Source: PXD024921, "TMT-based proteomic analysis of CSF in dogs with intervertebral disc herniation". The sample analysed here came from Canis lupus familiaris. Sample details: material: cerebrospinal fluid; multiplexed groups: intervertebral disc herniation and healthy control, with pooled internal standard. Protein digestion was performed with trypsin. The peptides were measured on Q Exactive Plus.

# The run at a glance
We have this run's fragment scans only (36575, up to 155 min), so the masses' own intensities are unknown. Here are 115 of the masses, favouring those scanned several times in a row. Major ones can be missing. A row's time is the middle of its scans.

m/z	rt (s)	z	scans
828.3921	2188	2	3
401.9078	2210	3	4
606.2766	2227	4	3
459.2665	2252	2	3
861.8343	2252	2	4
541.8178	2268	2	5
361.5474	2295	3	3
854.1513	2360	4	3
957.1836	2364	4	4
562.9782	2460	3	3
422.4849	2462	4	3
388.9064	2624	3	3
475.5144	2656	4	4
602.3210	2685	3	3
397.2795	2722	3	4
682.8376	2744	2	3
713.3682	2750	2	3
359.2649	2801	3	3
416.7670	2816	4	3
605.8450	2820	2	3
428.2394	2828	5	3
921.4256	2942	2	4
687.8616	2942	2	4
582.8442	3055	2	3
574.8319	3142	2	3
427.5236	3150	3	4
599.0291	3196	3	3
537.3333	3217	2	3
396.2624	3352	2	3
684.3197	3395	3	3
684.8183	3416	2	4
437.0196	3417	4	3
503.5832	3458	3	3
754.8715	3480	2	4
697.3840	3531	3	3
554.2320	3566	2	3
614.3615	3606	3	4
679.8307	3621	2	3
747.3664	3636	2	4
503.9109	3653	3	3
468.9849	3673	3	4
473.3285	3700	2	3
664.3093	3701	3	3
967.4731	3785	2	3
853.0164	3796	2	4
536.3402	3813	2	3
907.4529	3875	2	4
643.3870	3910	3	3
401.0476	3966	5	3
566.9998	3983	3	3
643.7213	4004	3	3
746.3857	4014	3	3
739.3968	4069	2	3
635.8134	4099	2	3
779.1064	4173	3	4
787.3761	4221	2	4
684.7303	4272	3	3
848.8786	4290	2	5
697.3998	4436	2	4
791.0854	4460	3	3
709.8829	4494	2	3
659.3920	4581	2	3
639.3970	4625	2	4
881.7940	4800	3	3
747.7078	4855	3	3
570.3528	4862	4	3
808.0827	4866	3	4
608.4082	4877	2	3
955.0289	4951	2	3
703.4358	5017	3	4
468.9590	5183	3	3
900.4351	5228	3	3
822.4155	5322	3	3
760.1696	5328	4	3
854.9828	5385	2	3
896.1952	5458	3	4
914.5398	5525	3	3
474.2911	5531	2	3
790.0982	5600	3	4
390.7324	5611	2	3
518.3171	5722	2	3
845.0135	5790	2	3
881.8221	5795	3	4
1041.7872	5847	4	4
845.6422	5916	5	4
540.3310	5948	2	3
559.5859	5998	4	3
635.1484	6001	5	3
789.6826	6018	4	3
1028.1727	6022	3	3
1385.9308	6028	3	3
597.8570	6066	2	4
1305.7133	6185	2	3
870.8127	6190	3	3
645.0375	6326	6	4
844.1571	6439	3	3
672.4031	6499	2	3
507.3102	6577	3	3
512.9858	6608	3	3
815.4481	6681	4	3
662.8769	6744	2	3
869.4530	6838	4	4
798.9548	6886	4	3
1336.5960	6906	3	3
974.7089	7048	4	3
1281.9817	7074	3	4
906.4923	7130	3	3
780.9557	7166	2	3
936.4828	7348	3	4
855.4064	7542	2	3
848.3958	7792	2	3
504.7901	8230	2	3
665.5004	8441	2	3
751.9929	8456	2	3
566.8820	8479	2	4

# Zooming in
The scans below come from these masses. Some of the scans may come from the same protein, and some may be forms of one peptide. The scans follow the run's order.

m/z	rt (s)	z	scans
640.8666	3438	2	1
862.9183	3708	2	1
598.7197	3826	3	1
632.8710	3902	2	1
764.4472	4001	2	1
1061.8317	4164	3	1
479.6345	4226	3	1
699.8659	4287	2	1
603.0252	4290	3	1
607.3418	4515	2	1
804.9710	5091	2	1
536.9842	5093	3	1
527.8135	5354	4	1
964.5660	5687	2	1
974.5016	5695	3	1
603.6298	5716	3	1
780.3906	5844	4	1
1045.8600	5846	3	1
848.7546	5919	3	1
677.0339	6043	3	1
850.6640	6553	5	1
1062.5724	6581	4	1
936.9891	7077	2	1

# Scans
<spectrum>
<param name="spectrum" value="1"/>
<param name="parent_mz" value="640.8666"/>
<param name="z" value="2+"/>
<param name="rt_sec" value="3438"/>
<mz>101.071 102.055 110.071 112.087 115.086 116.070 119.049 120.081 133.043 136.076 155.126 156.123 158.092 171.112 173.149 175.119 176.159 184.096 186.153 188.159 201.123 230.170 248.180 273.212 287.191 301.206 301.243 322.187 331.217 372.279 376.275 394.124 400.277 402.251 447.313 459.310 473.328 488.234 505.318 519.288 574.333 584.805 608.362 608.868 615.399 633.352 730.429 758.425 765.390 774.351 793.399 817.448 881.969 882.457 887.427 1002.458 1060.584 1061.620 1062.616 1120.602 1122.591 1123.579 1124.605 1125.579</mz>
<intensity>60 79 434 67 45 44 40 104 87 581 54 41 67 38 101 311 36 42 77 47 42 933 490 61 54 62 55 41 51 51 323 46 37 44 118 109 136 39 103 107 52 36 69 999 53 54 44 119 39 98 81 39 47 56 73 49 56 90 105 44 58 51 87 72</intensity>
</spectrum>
Putative peptide: [TMT6plex]-GLGSVDM[Oxidation]K[TMT6plex] - 90%
From: Complement component C7 (C7, A0A8P0T2K7)
Peak annotations:
230.170  cleaved tag
287.191  b_1
372.279  a_2
376.275  y_1
400.277  b_2
459.310  y_2-CH4SO
608.868  parent-CH4SO++
730.429  a_6
758.425  b_6

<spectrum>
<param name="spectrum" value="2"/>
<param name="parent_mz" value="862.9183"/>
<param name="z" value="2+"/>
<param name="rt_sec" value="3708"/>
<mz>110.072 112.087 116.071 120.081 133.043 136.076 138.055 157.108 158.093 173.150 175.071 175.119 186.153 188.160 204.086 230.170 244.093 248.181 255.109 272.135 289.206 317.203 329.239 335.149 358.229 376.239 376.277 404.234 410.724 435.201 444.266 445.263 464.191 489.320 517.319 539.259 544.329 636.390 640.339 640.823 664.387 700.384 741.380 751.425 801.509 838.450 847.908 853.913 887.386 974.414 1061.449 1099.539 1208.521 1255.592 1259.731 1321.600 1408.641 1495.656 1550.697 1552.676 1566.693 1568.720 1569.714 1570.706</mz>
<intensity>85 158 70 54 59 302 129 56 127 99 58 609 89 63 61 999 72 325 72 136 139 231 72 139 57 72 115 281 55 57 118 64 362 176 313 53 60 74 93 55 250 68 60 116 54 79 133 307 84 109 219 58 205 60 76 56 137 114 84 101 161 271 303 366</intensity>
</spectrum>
Putative peptide: [TMT6plex]-SSLFSSSSSSSYNR - 99%
From: Complement component C7 (C7, A0A8P0T2K7)
Peak annotations:
112.087  immonium R-NH3
120.081  immonium F
136.076  immonium Y
157.108  y_1-H2O
158.093  y_1-NH3
175.071  int SS
175.119  y_1
230.170  cleaved tag
272.135  y_2-NH3
289.206  a_1
317.203  b_1
376.239  a_2
404.234  b_2
435.201  y_3-NH3
489.320  a_3
517.319  b_3
539.259  y_4
636.390  a_4
664.387  b_4
751.425  b_5
838.450  b_6
853.913  parent-H2O++
887.386  y_8
974.414  y_9
1061.449  y_10
1099.539  b_9
1208.521  y_11
1255.592  b_11-H2O
1321.600  y_12
1408.641  y_13

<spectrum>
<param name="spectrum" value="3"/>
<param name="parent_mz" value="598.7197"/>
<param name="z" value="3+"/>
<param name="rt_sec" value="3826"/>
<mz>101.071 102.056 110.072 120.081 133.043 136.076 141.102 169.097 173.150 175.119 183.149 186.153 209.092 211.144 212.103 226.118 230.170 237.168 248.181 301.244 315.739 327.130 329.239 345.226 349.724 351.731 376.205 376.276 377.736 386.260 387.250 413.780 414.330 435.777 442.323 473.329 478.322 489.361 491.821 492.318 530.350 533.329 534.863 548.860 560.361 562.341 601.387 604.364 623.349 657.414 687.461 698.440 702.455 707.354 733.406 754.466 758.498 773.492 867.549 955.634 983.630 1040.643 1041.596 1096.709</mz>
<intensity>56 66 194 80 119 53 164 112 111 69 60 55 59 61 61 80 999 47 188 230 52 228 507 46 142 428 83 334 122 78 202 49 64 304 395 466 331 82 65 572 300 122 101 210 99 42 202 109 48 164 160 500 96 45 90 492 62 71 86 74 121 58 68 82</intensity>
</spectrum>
Putative peptide: [TMT6plex]-K[TMT6plex]DAPLIPAGPK[TMT6plex] - 99%
From: Complement component C7 (C7, A0A8P0T2K7)
Peak annotations:
226.118  int PAG
230.170  cleaved tag
237.168  y_2++
349.724  y_5++
351.731  b_2++
376.276  y_1
387.250  b_3++
435.777  b_4++
473.329  y_2
492.318  b_5++
530.350  y_3
548.860  b_6++
601.387  y_4
604.364  y_10++
698.440  y_5
702.455  b_2
773.492  b_3
955.634  a_5
983.630  b_5
1096.709  b_6

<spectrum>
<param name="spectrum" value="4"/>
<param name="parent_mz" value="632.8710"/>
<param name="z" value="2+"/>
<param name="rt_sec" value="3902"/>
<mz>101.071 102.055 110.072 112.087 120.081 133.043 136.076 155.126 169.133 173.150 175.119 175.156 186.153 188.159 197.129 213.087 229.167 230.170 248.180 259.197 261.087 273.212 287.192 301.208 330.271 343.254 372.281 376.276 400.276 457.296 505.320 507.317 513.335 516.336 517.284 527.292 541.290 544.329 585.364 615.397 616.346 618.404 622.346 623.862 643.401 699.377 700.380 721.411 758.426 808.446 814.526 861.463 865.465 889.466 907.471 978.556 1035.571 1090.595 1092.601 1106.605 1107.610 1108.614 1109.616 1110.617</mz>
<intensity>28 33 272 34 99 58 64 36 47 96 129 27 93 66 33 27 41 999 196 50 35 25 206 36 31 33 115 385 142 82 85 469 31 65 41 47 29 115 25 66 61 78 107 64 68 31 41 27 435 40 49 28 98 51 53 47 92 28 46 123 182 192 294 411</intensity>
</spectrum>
Against scan 1, the neutral mass is about 15.99 Da lighter. Recurring here: scan 1's b_1, b_2, b_6 and y_1.
Putative peptide: [TMT6plex]-GLGSVDMK[TMT6plex] - 99%
From: Complement component C7 (C7, A0A8P0T2K7)
Peak annotations:
230.170  cleaved tag
259.197  a_1
287.192  b_1
372.281  a_2
376.276  y_1
400.276  b_2
457.296  b_3
507.317  y_2
516.336  a_4
544.329  b_4
622.346  y_3
623.862  parent-H2O++
643.401  b_5
721.411  y_4
758.426  b_6
808.446  y_5
865.465  y_6
889.466  b_7
978.556  y_7

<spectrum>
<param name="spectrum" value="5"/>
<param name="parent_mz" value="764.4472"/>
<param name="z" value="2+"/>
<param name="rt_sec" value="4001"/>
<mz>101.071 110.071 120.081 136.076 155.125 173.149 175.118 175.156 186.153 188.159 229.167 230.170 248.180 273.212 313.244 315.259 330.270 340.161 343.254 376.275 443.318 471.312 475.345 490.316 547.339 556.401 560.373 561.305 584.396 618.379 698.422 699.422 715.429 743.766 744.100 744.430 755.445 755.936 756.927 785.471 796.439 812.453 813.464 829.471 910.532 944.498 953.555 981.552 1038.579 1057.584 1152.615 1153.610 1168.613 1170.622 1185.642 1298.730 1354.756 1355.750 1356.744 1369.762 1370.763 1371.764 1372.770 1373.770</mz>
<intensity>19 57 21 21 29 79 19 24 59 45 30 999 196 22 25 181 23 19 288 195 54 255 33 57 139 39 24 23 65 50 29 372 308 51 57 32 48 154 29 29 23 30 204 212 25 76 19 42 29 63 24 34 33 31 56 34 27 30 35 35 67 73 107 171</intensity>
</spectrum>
Putative peptide: [TMT6plex]-LQLDNPAGNK[TMT6plex] - 99%
From: Complement component C7 (C7, A0A8P0T2K7)
Peak annotations:
101.071  immonium Q
230.170  cleaved tag
315.259  a_1
340.161  int NPAG
343.254  b_1
376.275  y_1
443.318  a_2
471.312  b_2
490.316  y_2
547.339  y_3
556.401  a_3
584.396  b_3
618.379  y_4
699.422  b_4
715.429  y_5
755.445  parent-H2O++
755.936  parent-NH3++
785.471  a_5
796.439  b_5-NH3
813.464  b_5
829.471  y_6
944.498  y_7
953.555  a_7
981.552  b_7
1038.579  b_8
1057.584  y_8
1152.615  b_9
1153.610  b_9 iso1
1168.613  y_9-NH3
1185.642  y_9

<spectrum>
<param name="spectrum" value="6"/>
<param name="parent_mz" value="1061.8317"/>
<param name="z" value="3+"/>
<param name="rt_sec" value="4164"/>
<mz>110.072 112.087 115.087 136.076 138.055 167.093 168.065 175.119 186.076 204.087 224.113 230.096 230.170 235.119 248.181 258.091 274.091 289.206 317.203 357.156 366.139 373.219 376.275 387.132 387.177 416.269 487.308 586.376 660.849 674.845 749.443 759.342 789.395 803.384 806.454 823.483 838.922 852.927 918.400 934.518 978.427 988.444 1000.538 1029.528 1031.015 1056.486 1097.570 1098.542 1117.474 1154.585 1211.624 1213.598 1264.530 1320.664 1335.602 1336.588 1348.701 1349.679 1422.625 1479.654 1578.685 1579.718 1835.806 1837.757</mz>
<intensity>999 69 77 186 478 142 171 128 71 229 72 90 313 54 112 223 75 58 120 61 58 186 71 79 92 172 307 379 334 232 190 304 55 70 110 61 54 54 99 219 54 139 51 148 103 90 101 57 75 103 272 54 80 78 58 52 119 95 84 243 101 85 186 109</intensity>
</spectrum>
Putative peptide: [TMT6plex]-SVAVYGQYGGHPC[Carbamidomethyl]VGSAFETQPC[Carbamidomethyl]EPTR - 99%
From: Complement component C7 (C7, A0A8P0T2K7)
Peak annotations:
110.072  immonium H
112.087  immonium R-NH3
136.076  immonium Y
175.119  y_1
230.096  int PC[Carbamidomethyl]-CO
230.170  cleaved tag
235.119  int HP
258.091  int PC[Carbamidomethyl]
289.206  a_1
317.203  b_1
357.156  int PC[Carbamidomethyl]V
373.219  y_3
387.132  int PC[Carbamidomethyl]E
416.269  b_2
487.308  b_3
586.376  b_4
674.845  b_11++
749.443  b_5
759.342  y_6
803.384  b_13++
806.454  b_6
852.927  b_14++
918.400  y_16++
934.518  b_7
978.427  y_17-NH3++
988.444  y_8
1097.570  b_8
1098.542  b_19++
1117.474  y_9
1154.585  b_9
1211.624  b_10
1335.602  y_11
1348.701  b_11
1422.625  y_12
1479.654  y_13
1835.806  y_16

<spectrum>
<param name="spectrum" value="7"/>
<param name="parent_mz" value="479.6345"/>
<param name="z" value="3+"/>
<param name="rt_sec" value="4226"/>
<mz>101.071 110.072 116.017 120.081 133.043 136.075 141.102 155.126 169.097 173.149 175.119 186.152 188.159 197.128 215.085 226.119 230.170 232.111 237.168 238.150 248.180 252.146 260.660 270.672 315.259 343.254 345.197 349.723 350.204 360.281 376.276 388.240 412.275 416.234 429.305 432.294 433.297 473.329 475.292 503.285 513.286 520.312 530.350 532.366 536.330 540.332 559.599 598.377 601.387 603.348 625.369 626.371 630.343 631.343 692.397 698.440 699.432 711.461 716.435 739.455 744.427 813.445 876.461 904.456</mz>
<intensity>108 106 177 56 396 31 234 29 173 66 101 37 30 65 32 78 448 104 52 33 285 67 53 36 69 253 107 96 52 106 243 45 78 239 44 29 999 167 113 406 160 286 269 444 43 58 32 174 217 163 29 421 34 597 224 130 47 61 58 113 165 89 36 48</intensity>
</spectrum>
Against scan 3, this peptide measures about 357.26 Da lighter. The peaks in common include scan 3's y_1, y_2, y_2++, y_3, y_4, y_5 and y_5++. Shifted by that mass: scan 3's b_2 to 345.197 (b_1 here), b_3 to 416.234 (b_2 here), b_5 to 626.371 (b_4 here), b_6 to 739.455 (b_5 here).
Putative peptide: [TMT6plex]-DAPLIPAGPK[TMT6plex] - 99%
From: Complement component C7 (C7, A0A8P0T2K7)
Peak annotations:
226.119  int PAG
230.170  cleaved tag
237.168  y_2++
345.197  b_1
349.723  y_5++
376.276  y_1
388.240  a_2
416.234  b_2
473.329  y_2
513.286  b_3
530.350  y_3
598.377  a_4
601.387  y_4
626.371  b_4
698.440  y_5
711.461  a_5
739.455  b_5
Looks chimeric with: [TMT6plex]-LC[Carbamidomethyl]QLC[Carbamidomethyl]VGK[TMT6plex] (3+, m/z 479.28): y_2 433.297, b_2 503.285, y_3 532.366, b_3 631.343, y_4 692.397, b_4 744.427, b_5 904.456

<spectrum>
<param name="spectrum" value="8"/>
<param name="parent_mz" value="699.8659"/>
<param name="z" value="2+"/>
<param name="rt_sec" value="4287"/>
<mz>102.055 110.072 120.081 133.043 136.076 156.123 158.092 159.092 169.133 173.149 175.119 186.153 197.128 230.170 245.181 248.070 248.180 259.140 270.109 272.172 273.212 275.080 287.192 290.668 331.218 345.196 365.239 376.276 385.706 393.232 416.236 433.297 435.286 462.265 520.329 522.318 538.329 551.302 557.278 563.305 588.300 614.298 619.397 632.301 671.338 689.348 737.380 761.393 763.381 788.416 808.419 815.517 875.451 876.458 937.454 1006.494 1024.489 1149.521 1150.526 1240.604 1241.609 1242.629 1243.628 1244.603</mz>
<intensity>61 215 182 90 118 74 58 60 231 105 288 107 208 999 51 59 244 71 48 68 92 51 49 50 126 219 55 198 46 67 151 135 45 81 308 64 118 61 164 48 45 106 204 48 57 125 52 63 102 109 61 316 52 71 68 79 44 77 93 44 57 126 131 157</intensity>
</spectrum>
Putative peptide: [TMT6plex]-YASWAESVTR - 90%
From: Complement component C7 (C7, A0A8P0T2K7)
Peak annotations:
102.055  immonium E
136.076  immonium Y
158.092  y_1-NH3
159.092  immonium W
175.119  y_1
230.170  cleaved tag
259.140  y_2-NH3
365.239  a_1
393.232  b_1
462.265  y_4
551.302  b_3
737.380  b_4
808.419  b_5
937.454  b_6
1006.494  y_9
1024.489  b_7

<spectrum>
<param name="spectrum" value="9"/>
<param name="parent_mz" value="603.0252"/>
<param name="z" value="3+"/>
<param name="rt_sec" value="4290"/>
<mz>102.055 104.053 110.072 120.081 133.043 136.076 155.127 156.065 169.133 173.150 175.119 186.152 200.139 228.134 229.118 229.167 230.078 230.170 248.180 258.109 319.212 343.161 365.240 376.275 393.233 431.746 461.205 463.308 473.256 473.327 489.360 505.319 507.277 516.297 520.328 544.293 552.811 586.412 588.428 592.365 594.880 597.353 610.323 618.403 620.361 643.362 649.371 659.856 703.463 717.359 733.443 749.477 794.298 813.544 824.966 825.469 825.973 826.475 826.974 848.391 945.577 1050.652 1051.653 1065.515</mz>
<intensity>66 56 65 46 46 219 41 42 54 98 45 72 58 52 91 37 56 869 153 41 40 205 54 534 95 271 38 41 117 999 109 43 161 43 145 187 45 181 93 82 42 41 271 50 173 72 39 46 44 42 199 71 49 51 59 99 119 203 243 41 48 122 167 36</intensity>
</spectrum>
Putative peptide: [TMT6plex]-C[Carbamidomethyl]K[TMT6plex]DLEDVLK[TMT6plex] - 99%
From: Complement component C7 (C7, A0A8P0T2K7)
Peak annotations:
102.055  immonium E
133.043  immonium C(cam)
230.170  cleaved tag
376.275  y_1
431.746  b_3++
489.360  y_2
544.293  b_5-NH3++
552.811  b_5++
588.428  y_3
597.353  parent-NH3+++
610.323  b_6++
659.856  b_7++
945.577  y_6

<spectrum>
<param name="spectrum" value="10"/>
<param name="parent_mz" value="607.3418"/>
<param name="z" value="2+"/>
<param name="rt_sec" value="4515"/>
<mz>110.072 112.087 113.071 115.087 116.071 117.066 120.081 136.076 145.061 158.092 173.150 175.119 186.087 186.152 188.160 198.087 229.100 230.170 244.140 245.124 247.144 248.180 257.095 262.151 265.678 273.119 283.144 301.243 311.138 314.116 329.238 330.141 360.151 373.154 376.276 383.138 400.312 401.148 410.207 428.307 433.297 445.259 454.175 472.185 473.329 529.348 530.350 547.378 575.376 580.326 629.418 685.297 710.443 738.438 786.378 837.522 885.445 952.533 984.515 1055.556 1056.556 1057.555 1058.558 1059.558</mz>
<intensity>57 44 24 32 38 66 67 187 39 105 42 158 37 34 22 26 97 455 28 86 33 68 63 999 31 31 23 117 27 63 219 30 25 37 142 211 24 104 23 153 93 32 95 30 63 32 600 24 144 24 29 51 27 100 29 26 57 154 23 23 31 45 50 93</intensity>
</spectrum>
Putative peptide: [TMT6plex]-VVFYVDSR - 99%
From: Complement component C7 (C7, A0A8P0T2K7)
Peak annotations:
112.087  immonium R-NH3
120.081  immonium F
136.076  immonium Y
158.092  y_1-NH3
175.119  y_1
230.170  cleaved tag
244.140  y_2-H2O
245.124  y_2-NH3
247.144  int VF
262.151  y_2
283.144  int FY-CO
301.243  a_1
311.138  int FY
329.238  b_1
360.151  y_3-NH3
400.312  a_2
410.207  int VFY
428.307  b_2
547.378  a_3
575.376  b_3
710.443  a_4
738.438  b_4
786.378  y_6
885.445  y_7
952.533  b_6

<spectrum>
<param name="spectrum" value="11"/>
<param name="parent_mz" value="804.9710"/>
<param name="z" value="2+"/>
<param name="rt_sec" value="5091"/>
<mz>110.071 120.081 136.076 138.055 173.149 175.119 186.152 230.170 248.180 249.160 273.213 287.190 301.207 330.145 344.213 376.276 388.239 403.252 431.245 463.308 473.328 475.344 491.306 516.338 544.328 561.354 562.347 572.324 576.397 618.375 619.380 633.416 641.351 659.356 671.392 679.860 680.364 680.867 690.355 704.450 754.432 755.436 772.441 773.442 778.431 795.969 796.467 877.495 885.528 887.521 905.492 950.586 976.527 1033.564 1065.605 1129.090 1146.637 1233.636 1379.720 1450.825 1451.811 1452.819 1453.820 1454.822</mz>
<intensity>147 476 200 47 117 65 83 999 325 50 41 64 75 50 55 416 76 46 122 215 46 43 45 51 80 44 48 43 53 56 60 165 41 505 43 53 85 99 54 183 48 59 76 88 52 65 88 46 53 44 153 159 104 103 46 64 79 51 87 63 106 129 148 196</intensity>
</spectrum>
Putative peptide: [TMT6plex]-GGSLDFVAGLSK[TMT6plex] - 99%
From: Complement component C7 (C7, A0A8P0T2K7)
Peak annotations:
120.081  immonium F
230.170  cleaved tag
287.190  b_1
344.213  b_2
376.276  y_1
403.252  a_3
431.245  b_3
463.308  y_2
516.338  a_4
544.328  b_4
576.397  y_3
633.416  y_4
641.351  b_5-H2O
659.356  b_5
704.450  y_5
795.969  parent-H2O++
796.467  parent-H2O++ iso1
877.495  a_7
905.492  b_7
950.586  y_7
976.527  b_8
1065.605  y_8
1146.637  b_10

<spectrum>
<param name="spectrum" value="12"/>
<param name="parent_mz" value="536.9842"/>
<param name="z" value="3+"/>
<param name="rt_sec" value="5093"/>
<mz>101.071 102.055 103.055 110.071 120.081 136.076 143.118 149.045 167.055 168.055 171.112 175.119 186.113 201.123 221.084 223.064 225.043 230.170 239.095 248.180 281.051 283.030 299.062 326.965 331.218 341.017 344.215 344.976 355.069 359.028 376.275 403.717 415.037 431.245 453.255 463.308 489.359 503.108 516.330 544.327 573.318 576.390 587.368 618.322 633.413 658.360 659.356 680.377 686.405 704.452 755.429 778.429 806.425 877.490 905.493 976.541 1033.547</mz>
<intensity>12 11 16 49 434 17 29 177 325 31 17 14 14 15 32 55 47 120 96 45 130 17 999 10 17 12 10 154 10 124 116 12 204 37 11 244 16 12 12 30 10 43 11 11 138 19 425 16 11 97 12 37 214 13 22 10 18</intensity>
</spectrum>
Same neutral mass as scan 11, in a different charge state and at about the same time. The peaks in common include scan 11's b_4, b_5, b_7, y_1, y_2, y_3, y_4 and y_5.
Putative peptide: [TMT6plex]-GGSLDFVAGLSK[TMT6plex] - 99%
From: Complement component C7 (C7, A0A8P0T2K7)
Peak annotations:
120.081  immonium F
230.170  cleaved tag
344.215  b_2
376.275  y_1
431.245  b_3
463.308  y_2
544.327  b_4
576.390  y_3
633.413  y_4
659.356  b_5
704.452  y_5
778.429  a_6
806.425  b_6
905.493  b_7
1033.547  b_9

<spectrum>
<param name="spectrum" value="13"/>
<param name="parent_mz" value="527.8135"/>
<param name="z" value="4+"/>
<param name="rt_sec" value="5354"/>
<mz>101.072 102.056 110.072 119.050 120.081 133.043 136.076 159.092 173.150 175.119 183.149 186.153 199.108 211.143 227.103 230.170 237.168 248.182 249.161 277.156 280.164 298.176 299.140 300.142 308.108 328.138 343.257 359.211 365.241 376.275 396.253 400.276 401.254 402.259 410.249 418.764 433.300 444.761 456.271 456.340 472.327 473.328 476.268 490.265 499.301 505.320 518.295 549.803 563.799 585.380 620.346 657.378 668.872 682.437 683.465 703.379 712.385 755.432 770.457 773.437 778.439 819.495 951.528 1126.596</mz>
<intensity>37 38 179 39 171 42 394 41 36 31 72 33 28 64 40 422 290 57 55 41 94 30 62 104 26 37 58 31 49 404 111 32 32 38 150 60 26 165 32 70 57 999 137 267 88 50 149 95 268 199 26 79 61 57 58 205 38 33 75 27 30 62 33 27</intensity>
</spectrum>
Putative peptide: [TMT6plex]-LIEPHC[Carbamidomethyl]FPLSLVPK[TMT6plex] - 99%
From: Complement component C7 (C7, A0A8P0T2K7)
Peak annotations:
102.056  immonium E
110.072  immonium H
120.081  immonium F
133.043  immonium C(cam)
183.149  int PL-CO
199.108  int EP-CO
211.143  int PL
227.103  int EP
230.170  cleaved tag
237.168  y_2++
280.164  int PLS-H2O
298.176  int PLS
308.108  int C[Carbamidomethyl]F
343.257  b_1
376.275  y_1
410.249  b_5++
456.340  b_2
473.328  y_2
476.268  y_10+++
490.265  b_6++
563.799  b_7++
585.380  b_3
668.872  b_9++
682.437  b_4
703.379  b_10-H2O++
712.385  b_10++
819.495  b_5
1126.596  b_7

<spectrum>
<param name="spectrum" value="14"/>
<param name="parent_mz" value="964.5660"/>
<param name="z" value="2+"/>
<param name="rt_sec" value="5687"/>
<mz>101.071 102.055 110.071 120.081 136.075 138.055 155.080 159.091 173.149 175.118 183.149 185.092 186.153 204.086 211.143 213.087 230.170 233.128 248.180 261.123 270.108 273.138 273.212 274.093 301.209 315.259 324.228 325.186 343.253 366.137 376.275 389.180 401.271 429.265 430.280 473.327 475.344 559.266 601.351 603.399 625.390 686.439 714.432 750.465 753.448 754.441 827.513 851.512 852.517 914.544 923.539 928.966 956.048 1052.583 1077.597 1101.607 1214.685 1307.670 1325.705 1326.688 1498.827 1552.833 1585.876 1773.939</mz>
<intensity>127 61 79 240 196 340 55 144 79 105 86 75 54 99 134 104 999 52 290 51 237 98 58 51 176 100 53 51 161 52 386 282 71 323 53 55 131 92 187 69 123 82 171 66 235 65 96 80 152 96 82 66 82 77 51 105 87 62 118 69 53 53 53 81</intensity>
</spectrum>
Putative peptide: [TMT6plex]-LSGNILSYTFQVK[TMT6plex] - 99%
From: Complement component C7 (C7, A0A8P0T2K7)
Peak annotations:
101.071  immonium Q
120.081  immonium F
136.075  immonium Y
230.170  cleaved tag
315.259  a_1
343.253  b_1
376.275  y_1
430.280  b_2
475.344  y_2
601.351  b_4
603.399  y_3
686.439  a_5
714.432  b_5
750.465  y_4
827.513  b_6
851.512  y_5
914.544  b_7
956.048  parent-NH3++
1077.597  b_8
1101.607  y_7
1214.685  y_8
1325.705  b_10
1498.827  y_11
1552.833  b_12
1585.876  y_12

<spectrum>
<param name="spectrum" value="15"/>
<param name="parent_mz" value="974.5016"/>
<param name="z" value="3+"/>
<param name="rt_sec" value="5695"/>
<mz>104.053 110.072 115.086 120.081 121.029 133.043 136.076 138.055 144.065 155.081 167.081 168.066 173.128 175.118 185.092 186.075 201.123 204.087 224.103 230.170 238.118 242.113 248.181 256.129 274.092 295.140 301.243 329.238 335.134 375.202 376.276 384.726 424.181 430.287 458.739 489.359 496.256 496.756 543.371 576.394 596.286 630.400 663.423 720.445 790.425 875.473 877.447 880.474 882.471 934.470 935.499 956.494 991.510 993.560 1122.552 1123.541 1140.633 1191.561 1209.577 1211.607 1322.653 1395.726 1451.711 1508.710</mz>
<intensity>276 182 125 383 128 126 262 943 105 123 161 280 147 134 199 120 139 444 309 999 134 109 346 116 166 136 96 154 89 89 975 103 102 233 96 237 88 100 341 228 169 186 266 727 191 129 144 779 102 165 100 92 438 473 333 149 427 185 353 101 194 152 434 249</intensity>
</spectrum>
Putative peptide: [TMT6plex]-VTISC[Carbamidomethyl]SGGMSLEGP[Oxidation]SAFLC[Carbamidomethyl]GSSLK[TMT6plex] picked at isotope +2 - 90%
From: Complement component C7 (C7, A0A8P0T2K7)
Peak annotations:
104.053  immonium M
120.081  immonium F
133.043  immonium C(cam)
173.128  int IS-CO
201.123  int IS
230.170  cleaved tag
301.243  a_1
329.238  b_1
376.276  y_1
430.287  b_2
489.359  y_2
543.371  b_3
576.394  y_3
630.400  b_4
663.423  y_4
720.445  y_5
790.425  b_5
880.474  y_6
934.470  b_7
991.510  b_8
993.560  y_7
1122.552  b_9
1140.633  y_8
1191.561  b_10-H2O
1209.577  b_10
1322.653  b_11
1451.711  b_12
1508.710  b_13

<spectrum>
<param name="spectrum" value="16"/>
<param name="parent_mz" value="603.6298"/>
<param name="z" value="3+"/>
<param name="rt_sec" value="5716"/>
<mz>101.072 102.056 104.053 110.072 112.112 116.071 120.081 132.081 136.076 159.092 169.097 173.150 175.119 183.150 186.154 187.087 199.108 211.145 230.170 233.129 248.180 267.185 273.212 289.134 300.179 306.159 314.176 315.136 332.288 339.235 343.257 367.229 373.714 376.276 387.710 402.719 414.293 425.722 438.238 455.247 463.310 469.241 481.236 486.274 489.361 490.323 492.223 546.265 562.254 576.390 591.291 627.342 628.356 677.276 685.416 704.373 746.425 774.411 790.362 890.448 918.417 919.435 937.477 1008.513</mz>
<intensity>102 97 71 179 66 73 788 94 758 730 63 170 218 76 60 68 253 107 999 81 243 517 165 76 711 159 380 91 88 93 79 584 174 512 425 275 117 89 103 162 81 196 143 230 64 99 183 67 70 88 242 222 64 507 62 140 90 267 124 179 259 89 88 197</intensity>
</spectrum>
Putative peptide: [TMT6plex]-C[Carbamidomethyl]GDDLQWLVGEMR picked at isotope +1 - 99%
From: Complement component C7 (C7, A0A8P0T2K7)
Peak annotations:
101.072  immonium Q
102.056  immonium E
104.053  immonium M
159.092  immonium W
175.119  y_1
230.170  cleaved tag
289.134  y_2-NH3
306.159  y_2
492.223  y_4
562.254  b_3
591.291  y_5
677.276  b_4
704.373  y_6
790.362  b_5
890.448  y_7
918.417  b_6

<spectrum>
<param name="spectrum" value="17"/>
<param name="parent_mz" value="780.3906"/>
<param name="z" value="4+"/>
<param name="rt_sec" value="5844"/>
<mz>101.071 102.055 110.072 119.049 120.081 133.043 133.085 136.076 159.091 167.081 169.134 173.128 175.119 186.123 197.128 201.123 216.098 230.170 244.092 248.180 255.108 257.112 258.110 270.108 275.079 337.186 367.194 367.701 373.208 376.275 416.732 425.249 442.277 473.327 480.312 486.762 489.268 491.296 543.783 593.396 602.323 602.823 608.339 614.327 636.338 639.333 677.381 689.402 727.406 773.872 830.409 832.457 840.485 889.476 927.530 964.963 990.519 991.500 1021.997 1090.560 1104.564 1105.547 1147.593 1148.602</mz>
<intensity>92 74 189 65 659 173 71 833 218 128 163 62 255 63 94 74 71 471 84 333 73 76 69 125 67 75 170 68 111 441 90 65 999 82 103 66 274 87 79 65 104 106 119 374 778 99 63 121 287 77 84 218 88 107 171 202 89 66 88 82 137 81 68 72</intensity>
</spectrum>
Putative peptide: [TMT6plex]-GAMFPVGTNVVYTC[Carbamidomethyl]NEGYSLIGDPVAR picked at isotope +2 - 90%; or [TMT6plex]-GAMFPVGTNVVYTC[Carbamidomethyl]N[Deamidated]EGYSLIGDPVAR picked at isotope +1 - 5%
The extra dalton could be deamidation or an isotope peak.
From: Complement component C7 (C7, A0A8P0T2K7)
Peak annotations for the first candidate:
102.055  immonium E
120.081  immonium F
133.043  immonium C(cam)
136.076  immonium Y
169.134  int PV-CO
173.128  int SL-CO
175.119  y_1
197.128  int PV
201.123  int SL
216.098  int TN
230.170  cleaved tag
244.092  int NE
270.108  int GDP
275.079  int C[Carbamidomethyl]N
425.249  y_4-NH3
442.277  y_4
489.268  b_3
608.339  a_4
614.327  y_6
636.338  b_4
727.406  y_7
832.457  b_6
840.485  y_8
889.476  b_7
927.530  y_9
990.519  b_8
1104.564  b_9
1105.547  y_20-H2O++
1147.593  y_11
1148.602  y_11 iso1

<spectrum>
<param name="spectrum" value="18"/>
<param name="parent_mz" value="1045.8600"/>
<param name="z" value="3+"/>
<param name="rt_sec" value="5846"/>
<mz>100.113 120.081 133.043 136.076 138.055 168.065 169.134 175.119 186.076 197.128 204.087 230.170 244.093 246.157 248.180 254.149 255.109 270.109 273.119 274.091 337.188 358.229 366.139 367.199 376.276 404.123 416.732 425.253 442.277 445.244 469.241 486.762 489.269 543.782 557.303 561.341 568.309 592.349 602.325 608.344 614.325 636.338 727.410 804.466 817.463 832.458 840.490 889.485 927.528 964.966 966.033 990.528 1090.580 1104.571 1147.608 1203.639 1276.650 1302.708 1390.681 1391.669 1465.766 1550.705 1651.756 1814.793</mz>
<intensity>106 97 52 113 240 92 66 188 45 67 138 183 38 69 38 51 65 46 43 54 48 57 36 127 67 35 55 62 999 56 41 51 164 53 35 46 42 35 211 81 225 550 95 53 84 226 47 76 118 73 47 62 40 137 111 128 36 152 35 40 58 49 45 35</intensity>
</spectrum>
Putative peptide: [TMT6plex]-GAMFP[Oxidation]VGTNVVYTC[Carbamidomethyl]NEGYSLIGDPVAR picked at isotope +3 - 90%
From: Complement component C7 (C7, A0A8P0T2K7)
Peak annotations:
120.081  immonium F
133.043  immonium C(cam)
136.076  immonium Y
169.134  int PV-CO
175.119  y_1
197.128  int PV
230.170  cleaved tag
244.093  int NE
246.157  y_2
255.109  int GTN-H2O
270.109  int GDP
273.119  int GTN
358.229  b_2
404.123  int C[Carbamidomethyl]NE
425.253  y_4-NH3
442.277  y_4
489.269  b_3
557.303  y_5
608.344  a_4
614.325  y_6
636.338  b_4
727.410  y_7
840.490  y_8
927.528  y_9
1090.580  y_10
1147.608  y_11
1276.650  y_12
1390.681  y_13
1651.756  y_15

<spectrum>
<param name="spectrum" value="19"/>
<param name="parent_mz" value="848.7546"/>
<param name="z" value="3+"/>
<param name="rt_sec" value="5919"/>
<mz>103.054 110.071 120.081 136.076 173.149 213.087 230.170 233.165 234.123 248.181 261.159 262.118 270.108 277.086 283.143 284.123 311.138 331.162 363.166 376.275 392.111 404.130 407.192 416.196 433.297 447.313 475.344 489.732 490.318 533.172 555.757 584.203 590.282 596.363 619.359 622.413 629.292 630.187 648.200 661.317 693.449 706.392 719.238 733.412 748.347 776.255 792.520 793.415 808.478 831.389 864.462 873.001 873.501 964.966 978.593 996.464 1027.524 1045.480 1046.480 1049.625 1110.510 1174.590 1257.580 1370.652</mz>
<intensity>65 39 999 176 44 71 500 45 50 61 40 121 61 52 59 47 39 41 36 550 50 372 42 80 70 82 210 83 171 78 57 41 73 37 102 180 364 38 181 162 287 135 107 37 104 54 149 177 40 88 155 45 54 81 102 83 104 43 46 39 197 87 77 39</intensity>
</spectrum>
Putative peptide: [TMT6plex]-EC[Carbamidomethyl]AASTFNFLFYASSENK[TMT6plex] - 99%
From: Complement component C7 (C7, A0A8P0T2K7)
Peak annotations:
120.081  immonium F
136.076  immonium Y
230.170  cleaved tag
233.165  int FL-CO
234.123  int FN-CO
261.159  int FL
262.118  int FN
283.143  int FY-CO
311.138  int FY
331.162  int AAST
363.166  int TFN
376.275  y_1
407.192  int ASTF
490.318  y_2
590.282  b_3
619.359  y_3
661.317  b_4
706.392  y_4
748.347  b_5
793.415  y_5
831.389  b_6-H2O
864.462  y_6
996.464  b_7
1027.524  y_7
1110.510  b_8
1174.590  y_8
1257.580  b_9
1370.652  b_10

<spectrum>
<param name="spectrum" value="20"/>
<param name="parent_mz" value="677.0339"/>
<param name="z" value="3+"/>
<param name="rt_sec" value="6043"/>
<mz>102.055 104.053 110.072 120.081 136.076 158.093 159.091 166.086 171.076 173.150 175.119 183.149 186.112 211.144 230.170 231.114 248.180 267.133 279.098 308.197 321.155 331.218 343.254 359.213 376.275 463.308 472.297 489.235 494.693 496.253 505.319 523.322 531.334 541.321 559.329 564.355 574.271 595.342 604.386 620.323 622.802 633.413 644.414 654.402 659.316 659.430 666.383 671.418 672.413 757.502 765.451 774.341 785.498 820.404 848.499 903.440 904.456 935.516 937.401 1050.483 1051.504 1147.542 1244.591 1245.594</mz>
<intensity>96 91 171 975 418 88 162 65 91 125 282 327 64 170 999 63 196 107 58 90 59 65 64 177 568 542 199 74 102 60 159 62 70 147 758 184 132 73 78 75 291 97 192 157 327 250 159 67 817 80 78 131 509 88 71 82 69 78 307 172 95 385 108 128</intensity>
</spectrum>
Putative peptide: [TMT6plex]-ELSLLPPLYDYSAYR - 99%
From: Complement component C7 (C7, A0A8P0T2K7)
Peak annotations:
102.055  immonium E
136.076  immonium Y
158.093  y_1-NH3
175.119  y_1
183.149  int LP-CO
211.144  int LP
230.170  cleaved tag
279.098  int YD
308.197  int LPP
321.155  y_2-NH3
331.218  a_1
359.213  b_1
472.297  b_2
489.235  int PLYD
496.253  y_4
531.334  a_3
541.321  b_3-H2O
559.329  b_3
574.271  y_9++
622.802  y_10++
644.414  a_4
654.402  b_4-H2O
659.316  y_5
672.413  b_4
757.502  a_5
774.341  y_6
785.498  b_5
937.401  y_7
1050.483  y_8
1147.542  y_9
1244.591  y_10
1245.594  y_10 iso1

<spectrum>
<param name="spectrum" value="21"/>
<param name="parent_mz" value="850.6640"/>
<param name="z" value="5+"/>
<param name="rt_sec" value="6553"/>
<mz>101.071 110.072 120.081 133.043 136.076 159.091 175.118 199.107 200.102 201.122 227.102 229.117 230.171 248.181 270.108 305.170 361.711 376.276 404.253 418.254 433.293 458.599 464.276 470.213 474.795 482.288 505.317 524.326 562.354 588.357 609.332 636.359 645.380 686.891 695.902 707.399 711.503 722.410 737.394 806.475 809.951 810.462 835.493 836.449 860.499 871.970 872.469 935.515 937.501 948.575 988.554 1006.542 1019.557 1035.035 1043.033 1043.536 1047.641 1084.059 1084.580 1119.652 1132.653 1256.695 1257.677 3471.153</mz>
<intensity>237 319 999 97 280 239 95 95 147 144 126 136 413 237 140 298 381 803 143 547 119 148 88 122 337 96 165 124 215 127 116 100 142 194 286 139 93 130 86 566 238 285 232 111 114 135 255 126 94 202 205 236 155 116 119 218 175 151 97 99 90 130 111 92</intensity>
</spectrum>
Putative peptide: [TMT6plex]-NHQLLIVQNTVEVAQFVNNNPEFLHLAEPFWK[TMT6plex] picked at isotope +2 - 95%
From: Complement component C7 (C7, A0A8P0T2K7)
Peak annotations:
101.071  immonium Q
110.072  immonium H
120.081  immonium F
159.091  immonium W
199.107  int PE-CO
200.102  int AQ
201.122  int TV
227.102  int PE
229.117  int VE
230.171  cleaved tag
305.170  b_3++
361.711  b_4++
376.276  y_1
418.254  b_5++
474.795  b_6++
524.326  b_7++
562.354  y_2
588.357  b_8++
609.332  b_3
645.380  b_9++
686.891  b_10-H2O++
695.902  b_10++
722.410  b_4
737.394  int PEFLHL
806.475  y_4
809.951  b_12++
835.493  b_5
871.970  y_12++
872.469  y_12++ iso1
935.515  y_5
948.575  b_6
988.554  y_6-H2O
1006.542  y_6
1043.033  y_15++
1043.536  b_25+++
1047.641  b_7
1084.059  y_16-NH3++
1119.652  y_7
1256.695  y_8

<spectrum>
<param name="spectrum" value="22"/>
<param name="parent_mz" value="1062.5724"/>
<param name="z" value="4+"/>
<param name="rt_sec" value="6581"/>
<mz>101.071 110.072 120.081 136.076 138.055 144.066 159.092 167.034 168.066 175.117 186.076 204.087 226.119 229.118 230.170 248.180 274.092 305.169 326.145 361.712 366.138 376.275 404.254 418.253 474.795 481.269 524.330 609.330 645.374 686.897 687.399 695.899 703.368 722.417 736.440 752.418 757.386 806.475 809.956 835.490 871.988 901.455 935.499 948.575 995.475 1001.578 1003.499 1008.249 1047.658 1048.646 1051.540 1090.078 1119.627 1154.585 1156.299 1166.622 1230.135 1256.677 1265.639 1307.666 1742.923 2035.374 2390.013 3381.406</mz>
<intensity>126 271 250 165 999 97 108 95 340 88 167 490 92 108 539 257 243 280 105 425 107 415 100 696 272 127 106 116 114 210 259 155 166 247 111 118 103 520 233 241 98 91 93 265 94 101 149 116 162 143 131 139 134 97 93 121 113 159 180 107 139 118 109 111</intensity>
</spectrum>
Putative peptide: [TMT6plex]-NHQLLIVQNTVEVAQFVNNNPEFLHLAEPFWK[TMT6plex] - 99%
From: Complement component C7 (C7, A0A8P0T2K7)
Peak annotations:
101.071  immonium Q
110.072  immonium H
120.081  immonium F
159.092  immonium W
229.118  int VE
230.170  cleaved tag
305.169  b_3++
326.145  int NNP
361.712  b_4++
376.275  y_1
418.253  b_5++
474.795  b_6++
481.269  b_2
524.330  b_7++
609.330  b_3
645.374  b_9++
686.897  b_10-H2O++
687.399  b_10-NH3++
695.899  b_10++
722.417  b_4
736.440  b_11-H2O++
806.475  y_4
809.956  b_12++
835.490  b_5
871.988  y_12++
948.575  b_6
1047.658  b_7
1119.627  y_7
1230.135  y_18++
1256.677  y_8
1265.639  y_19++
1742.923  y_12

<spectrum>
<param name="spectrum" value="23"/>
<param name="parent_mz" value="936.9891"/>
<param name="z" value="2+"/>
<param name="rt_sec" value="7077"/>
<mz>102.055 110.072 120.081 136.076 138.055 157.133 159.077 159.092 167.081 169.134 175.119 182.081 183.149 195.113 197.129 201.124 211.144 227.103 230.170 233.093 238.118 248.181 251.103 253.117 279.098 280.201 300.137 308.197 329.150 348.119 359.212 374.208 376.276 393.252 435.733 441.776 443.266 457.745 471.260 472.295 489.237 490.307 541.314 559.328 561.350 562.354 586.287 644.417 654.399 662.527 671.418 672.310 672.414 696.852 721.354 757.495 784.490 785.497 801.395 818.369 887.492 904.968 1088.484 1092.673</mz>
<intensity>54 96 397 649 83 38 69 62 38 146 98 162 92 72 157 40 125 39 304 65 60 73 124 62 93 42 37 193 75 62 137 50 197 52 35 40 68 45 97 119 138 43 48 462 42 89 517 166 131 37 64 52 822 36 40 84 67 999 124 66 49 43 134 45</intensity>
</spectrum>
Compared with scan 20, this peptide measures about 156.12 Da lighter. Shared peaks include that scan's b_1, b_2, b_3, b_4 and b_5. Moved by the same mass: that scan's y_10 to 1088.484 (y_9 here).
Putative peptide: [TMT6plex]-ELSLLPPLYDYSAY - 90%
From: Complement component C7 (C7, A0A8P0T2K7)
Peak annotations:
102.055  immonium E
136.076  immonium Y
159.077  int SA
182.081  y_1
183.149  int LP-CO
195.113  int PP
201.124  int LS
211.144  int LP
230.170  cleaved tag
233.093  int YS-H2O
251.103  int YS
253.117  y_2
279.098  int YD
308.197  int LPP
359.212  b_1
374.208  int PLY
471.260  int PPLY
472.295  b_2
489.237  int PLYD
541.314  b_3-H2O
559.328  b_3
586.287  int PPLYD
644.417  a_4
654.399  b_4-H2O
672.414  b_4
785.497  b_5
1088.484  y_9
1092.673  b_8

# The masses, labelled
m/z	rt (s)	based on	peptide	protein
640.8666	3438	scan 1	[TMT6plex]-GLGSVDM[Oxidation]K[TMT6plex]	Complement component C7 (A0A8P0T2K7)
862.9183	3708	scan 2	[TMT6plex]-SSLFSSSSSSSYNR	Complement component C7 (A0A8P0T2K7)
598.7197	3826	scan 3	[TMT6plex]-K[TMT6plex]DAPLIPAGPK[TMT6plex]	Complement component C7 (A0A8P0T2K7)
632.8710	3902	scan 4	[TMT6plex]-GLGSVDMK[TMT6plex]	Complement component C7 (A0A8P0T2K7)
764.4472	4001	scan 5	[TMT6plex]-LQLDNPAGNK[TMT6plex]	Complement component C7 (A0A8P0T2K7)
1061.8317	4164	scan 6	[TMT6plex]-SVAVYGQYGGHPC[Carbamidomethyl]VGSAFETQPC[Carbamidomethyl]EPTR	Complement component C7 (A0A8P0T2K7)
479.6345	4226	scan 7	[TMT6plex]-DAPLIPAGPK[TMT6plex]	Complement component C7 (A0A8P0T2K7)
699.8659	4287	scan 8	[TMT6plex]-YASWAESVTR	Complement component C7 (A0A8P0T2K7)
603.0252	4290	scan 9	[TMT6plex]-C[Carbamidomethyl]K[TMT6plex]DLEDVLK[TMT6plex]	Complement component C7 (A0A8P0T2K7)
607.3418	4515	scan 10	[TMT6plex]-VVFYVDSR	Complement component C7 (A0A8P0T2K7)
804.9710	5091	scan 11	[TMT6plex]-GGSLDFVAGLSK[TMT6plex]	Complement component C7 (A0A8P0T2K7)
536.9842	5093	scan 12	[TMT6plex]-GGSLDFVAGLSK[TMT6plex]	Complement component C7 (A0A8P0T2K7)
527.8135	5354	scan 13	[TMT6plex]-LIEPHC[Carbamidomethyl]FPLSLVPK[TMT6plex]	Complement component C7 (A0A8P0T2K7)
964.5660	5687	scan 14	[TMT6plex]-LSGNILSYTFQVK[TMT6plex]	Complement component C7 (A0A8P0T2K7)
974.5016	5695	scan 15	[TMT6plex]-VTISC[Carbamidomethyl]SGGMSLEGP[Oxidation]SAFLC[Carbamidomethyl]GSSLK[TMT6plex] picked at isotope +2	Complement component C7 (A0A8P0T2K7)
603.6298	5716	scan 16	[TMT6plex]-C[Carbamidomethyl]GDDLQWLVGEMR picked at isotope +1	Complement component C7 (A0A8P0T2K7)
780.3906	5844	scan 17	[TMT6plex]-GAMFPVGTNVVYTC[Carbamidomethyl]NEGYSLIGDPVAR picked at isotope +2	Complement component C7 (A0A8P0T2K7)
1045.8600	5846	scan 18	[TMT6plex]-GAMFP[Oxidation]VGTNVVYTC[Carbamidomethyl]NEGYSLIGDPVAR picked at isotope +3	Complement component C7 (A0A8P0T2K7)
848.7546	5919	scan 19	[TMT6plex]-EC[Carbamidomethyl]AASTFNFLFYASSENK[TMT6plex]	Complement component C7 (A0A8P0T2K7)
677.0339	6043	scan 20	[TMT6plex]-ELSLLPPLYDYSAYR	Complement component C7 (A0A8P0T2K7)
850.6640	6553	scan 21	[TMT6plex]-NHQLLIVQNTVEVAQFVNNNPEFLHLAEPFWK[TMT6plex] picked at isotope +2	Complement component C7 (A0A8P0T2K7)
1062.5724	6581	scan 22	[TMT6plex]-NHQLLIVQNTVEVAQFVNNNPEFLHLAEPFWK[TMT6plex]	Complement component C7 (A0A8P0T2K7)
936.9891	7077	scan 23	[TMT6plex]-ELSLLPPLYDYSAY	Complement component C7 (A0A8P0T2K7)

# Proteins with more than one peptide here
- Scans 1, 2, 3, 4, 5, 6, 7, 8, 9, 10, 11, 12, 13, 14, 15, 16, 17, 18, 19, 20, 21, 22 and 23: 19 peptides of Complement component C7 (C7, A0A8P0T2K7). These scans cover residues 51-77, 179-191, 222-235, 247-293, 315-322, 328-362, 380-401, 404-413, 556-569, 587-626, 656-679 and 692-702 of its 863 residues.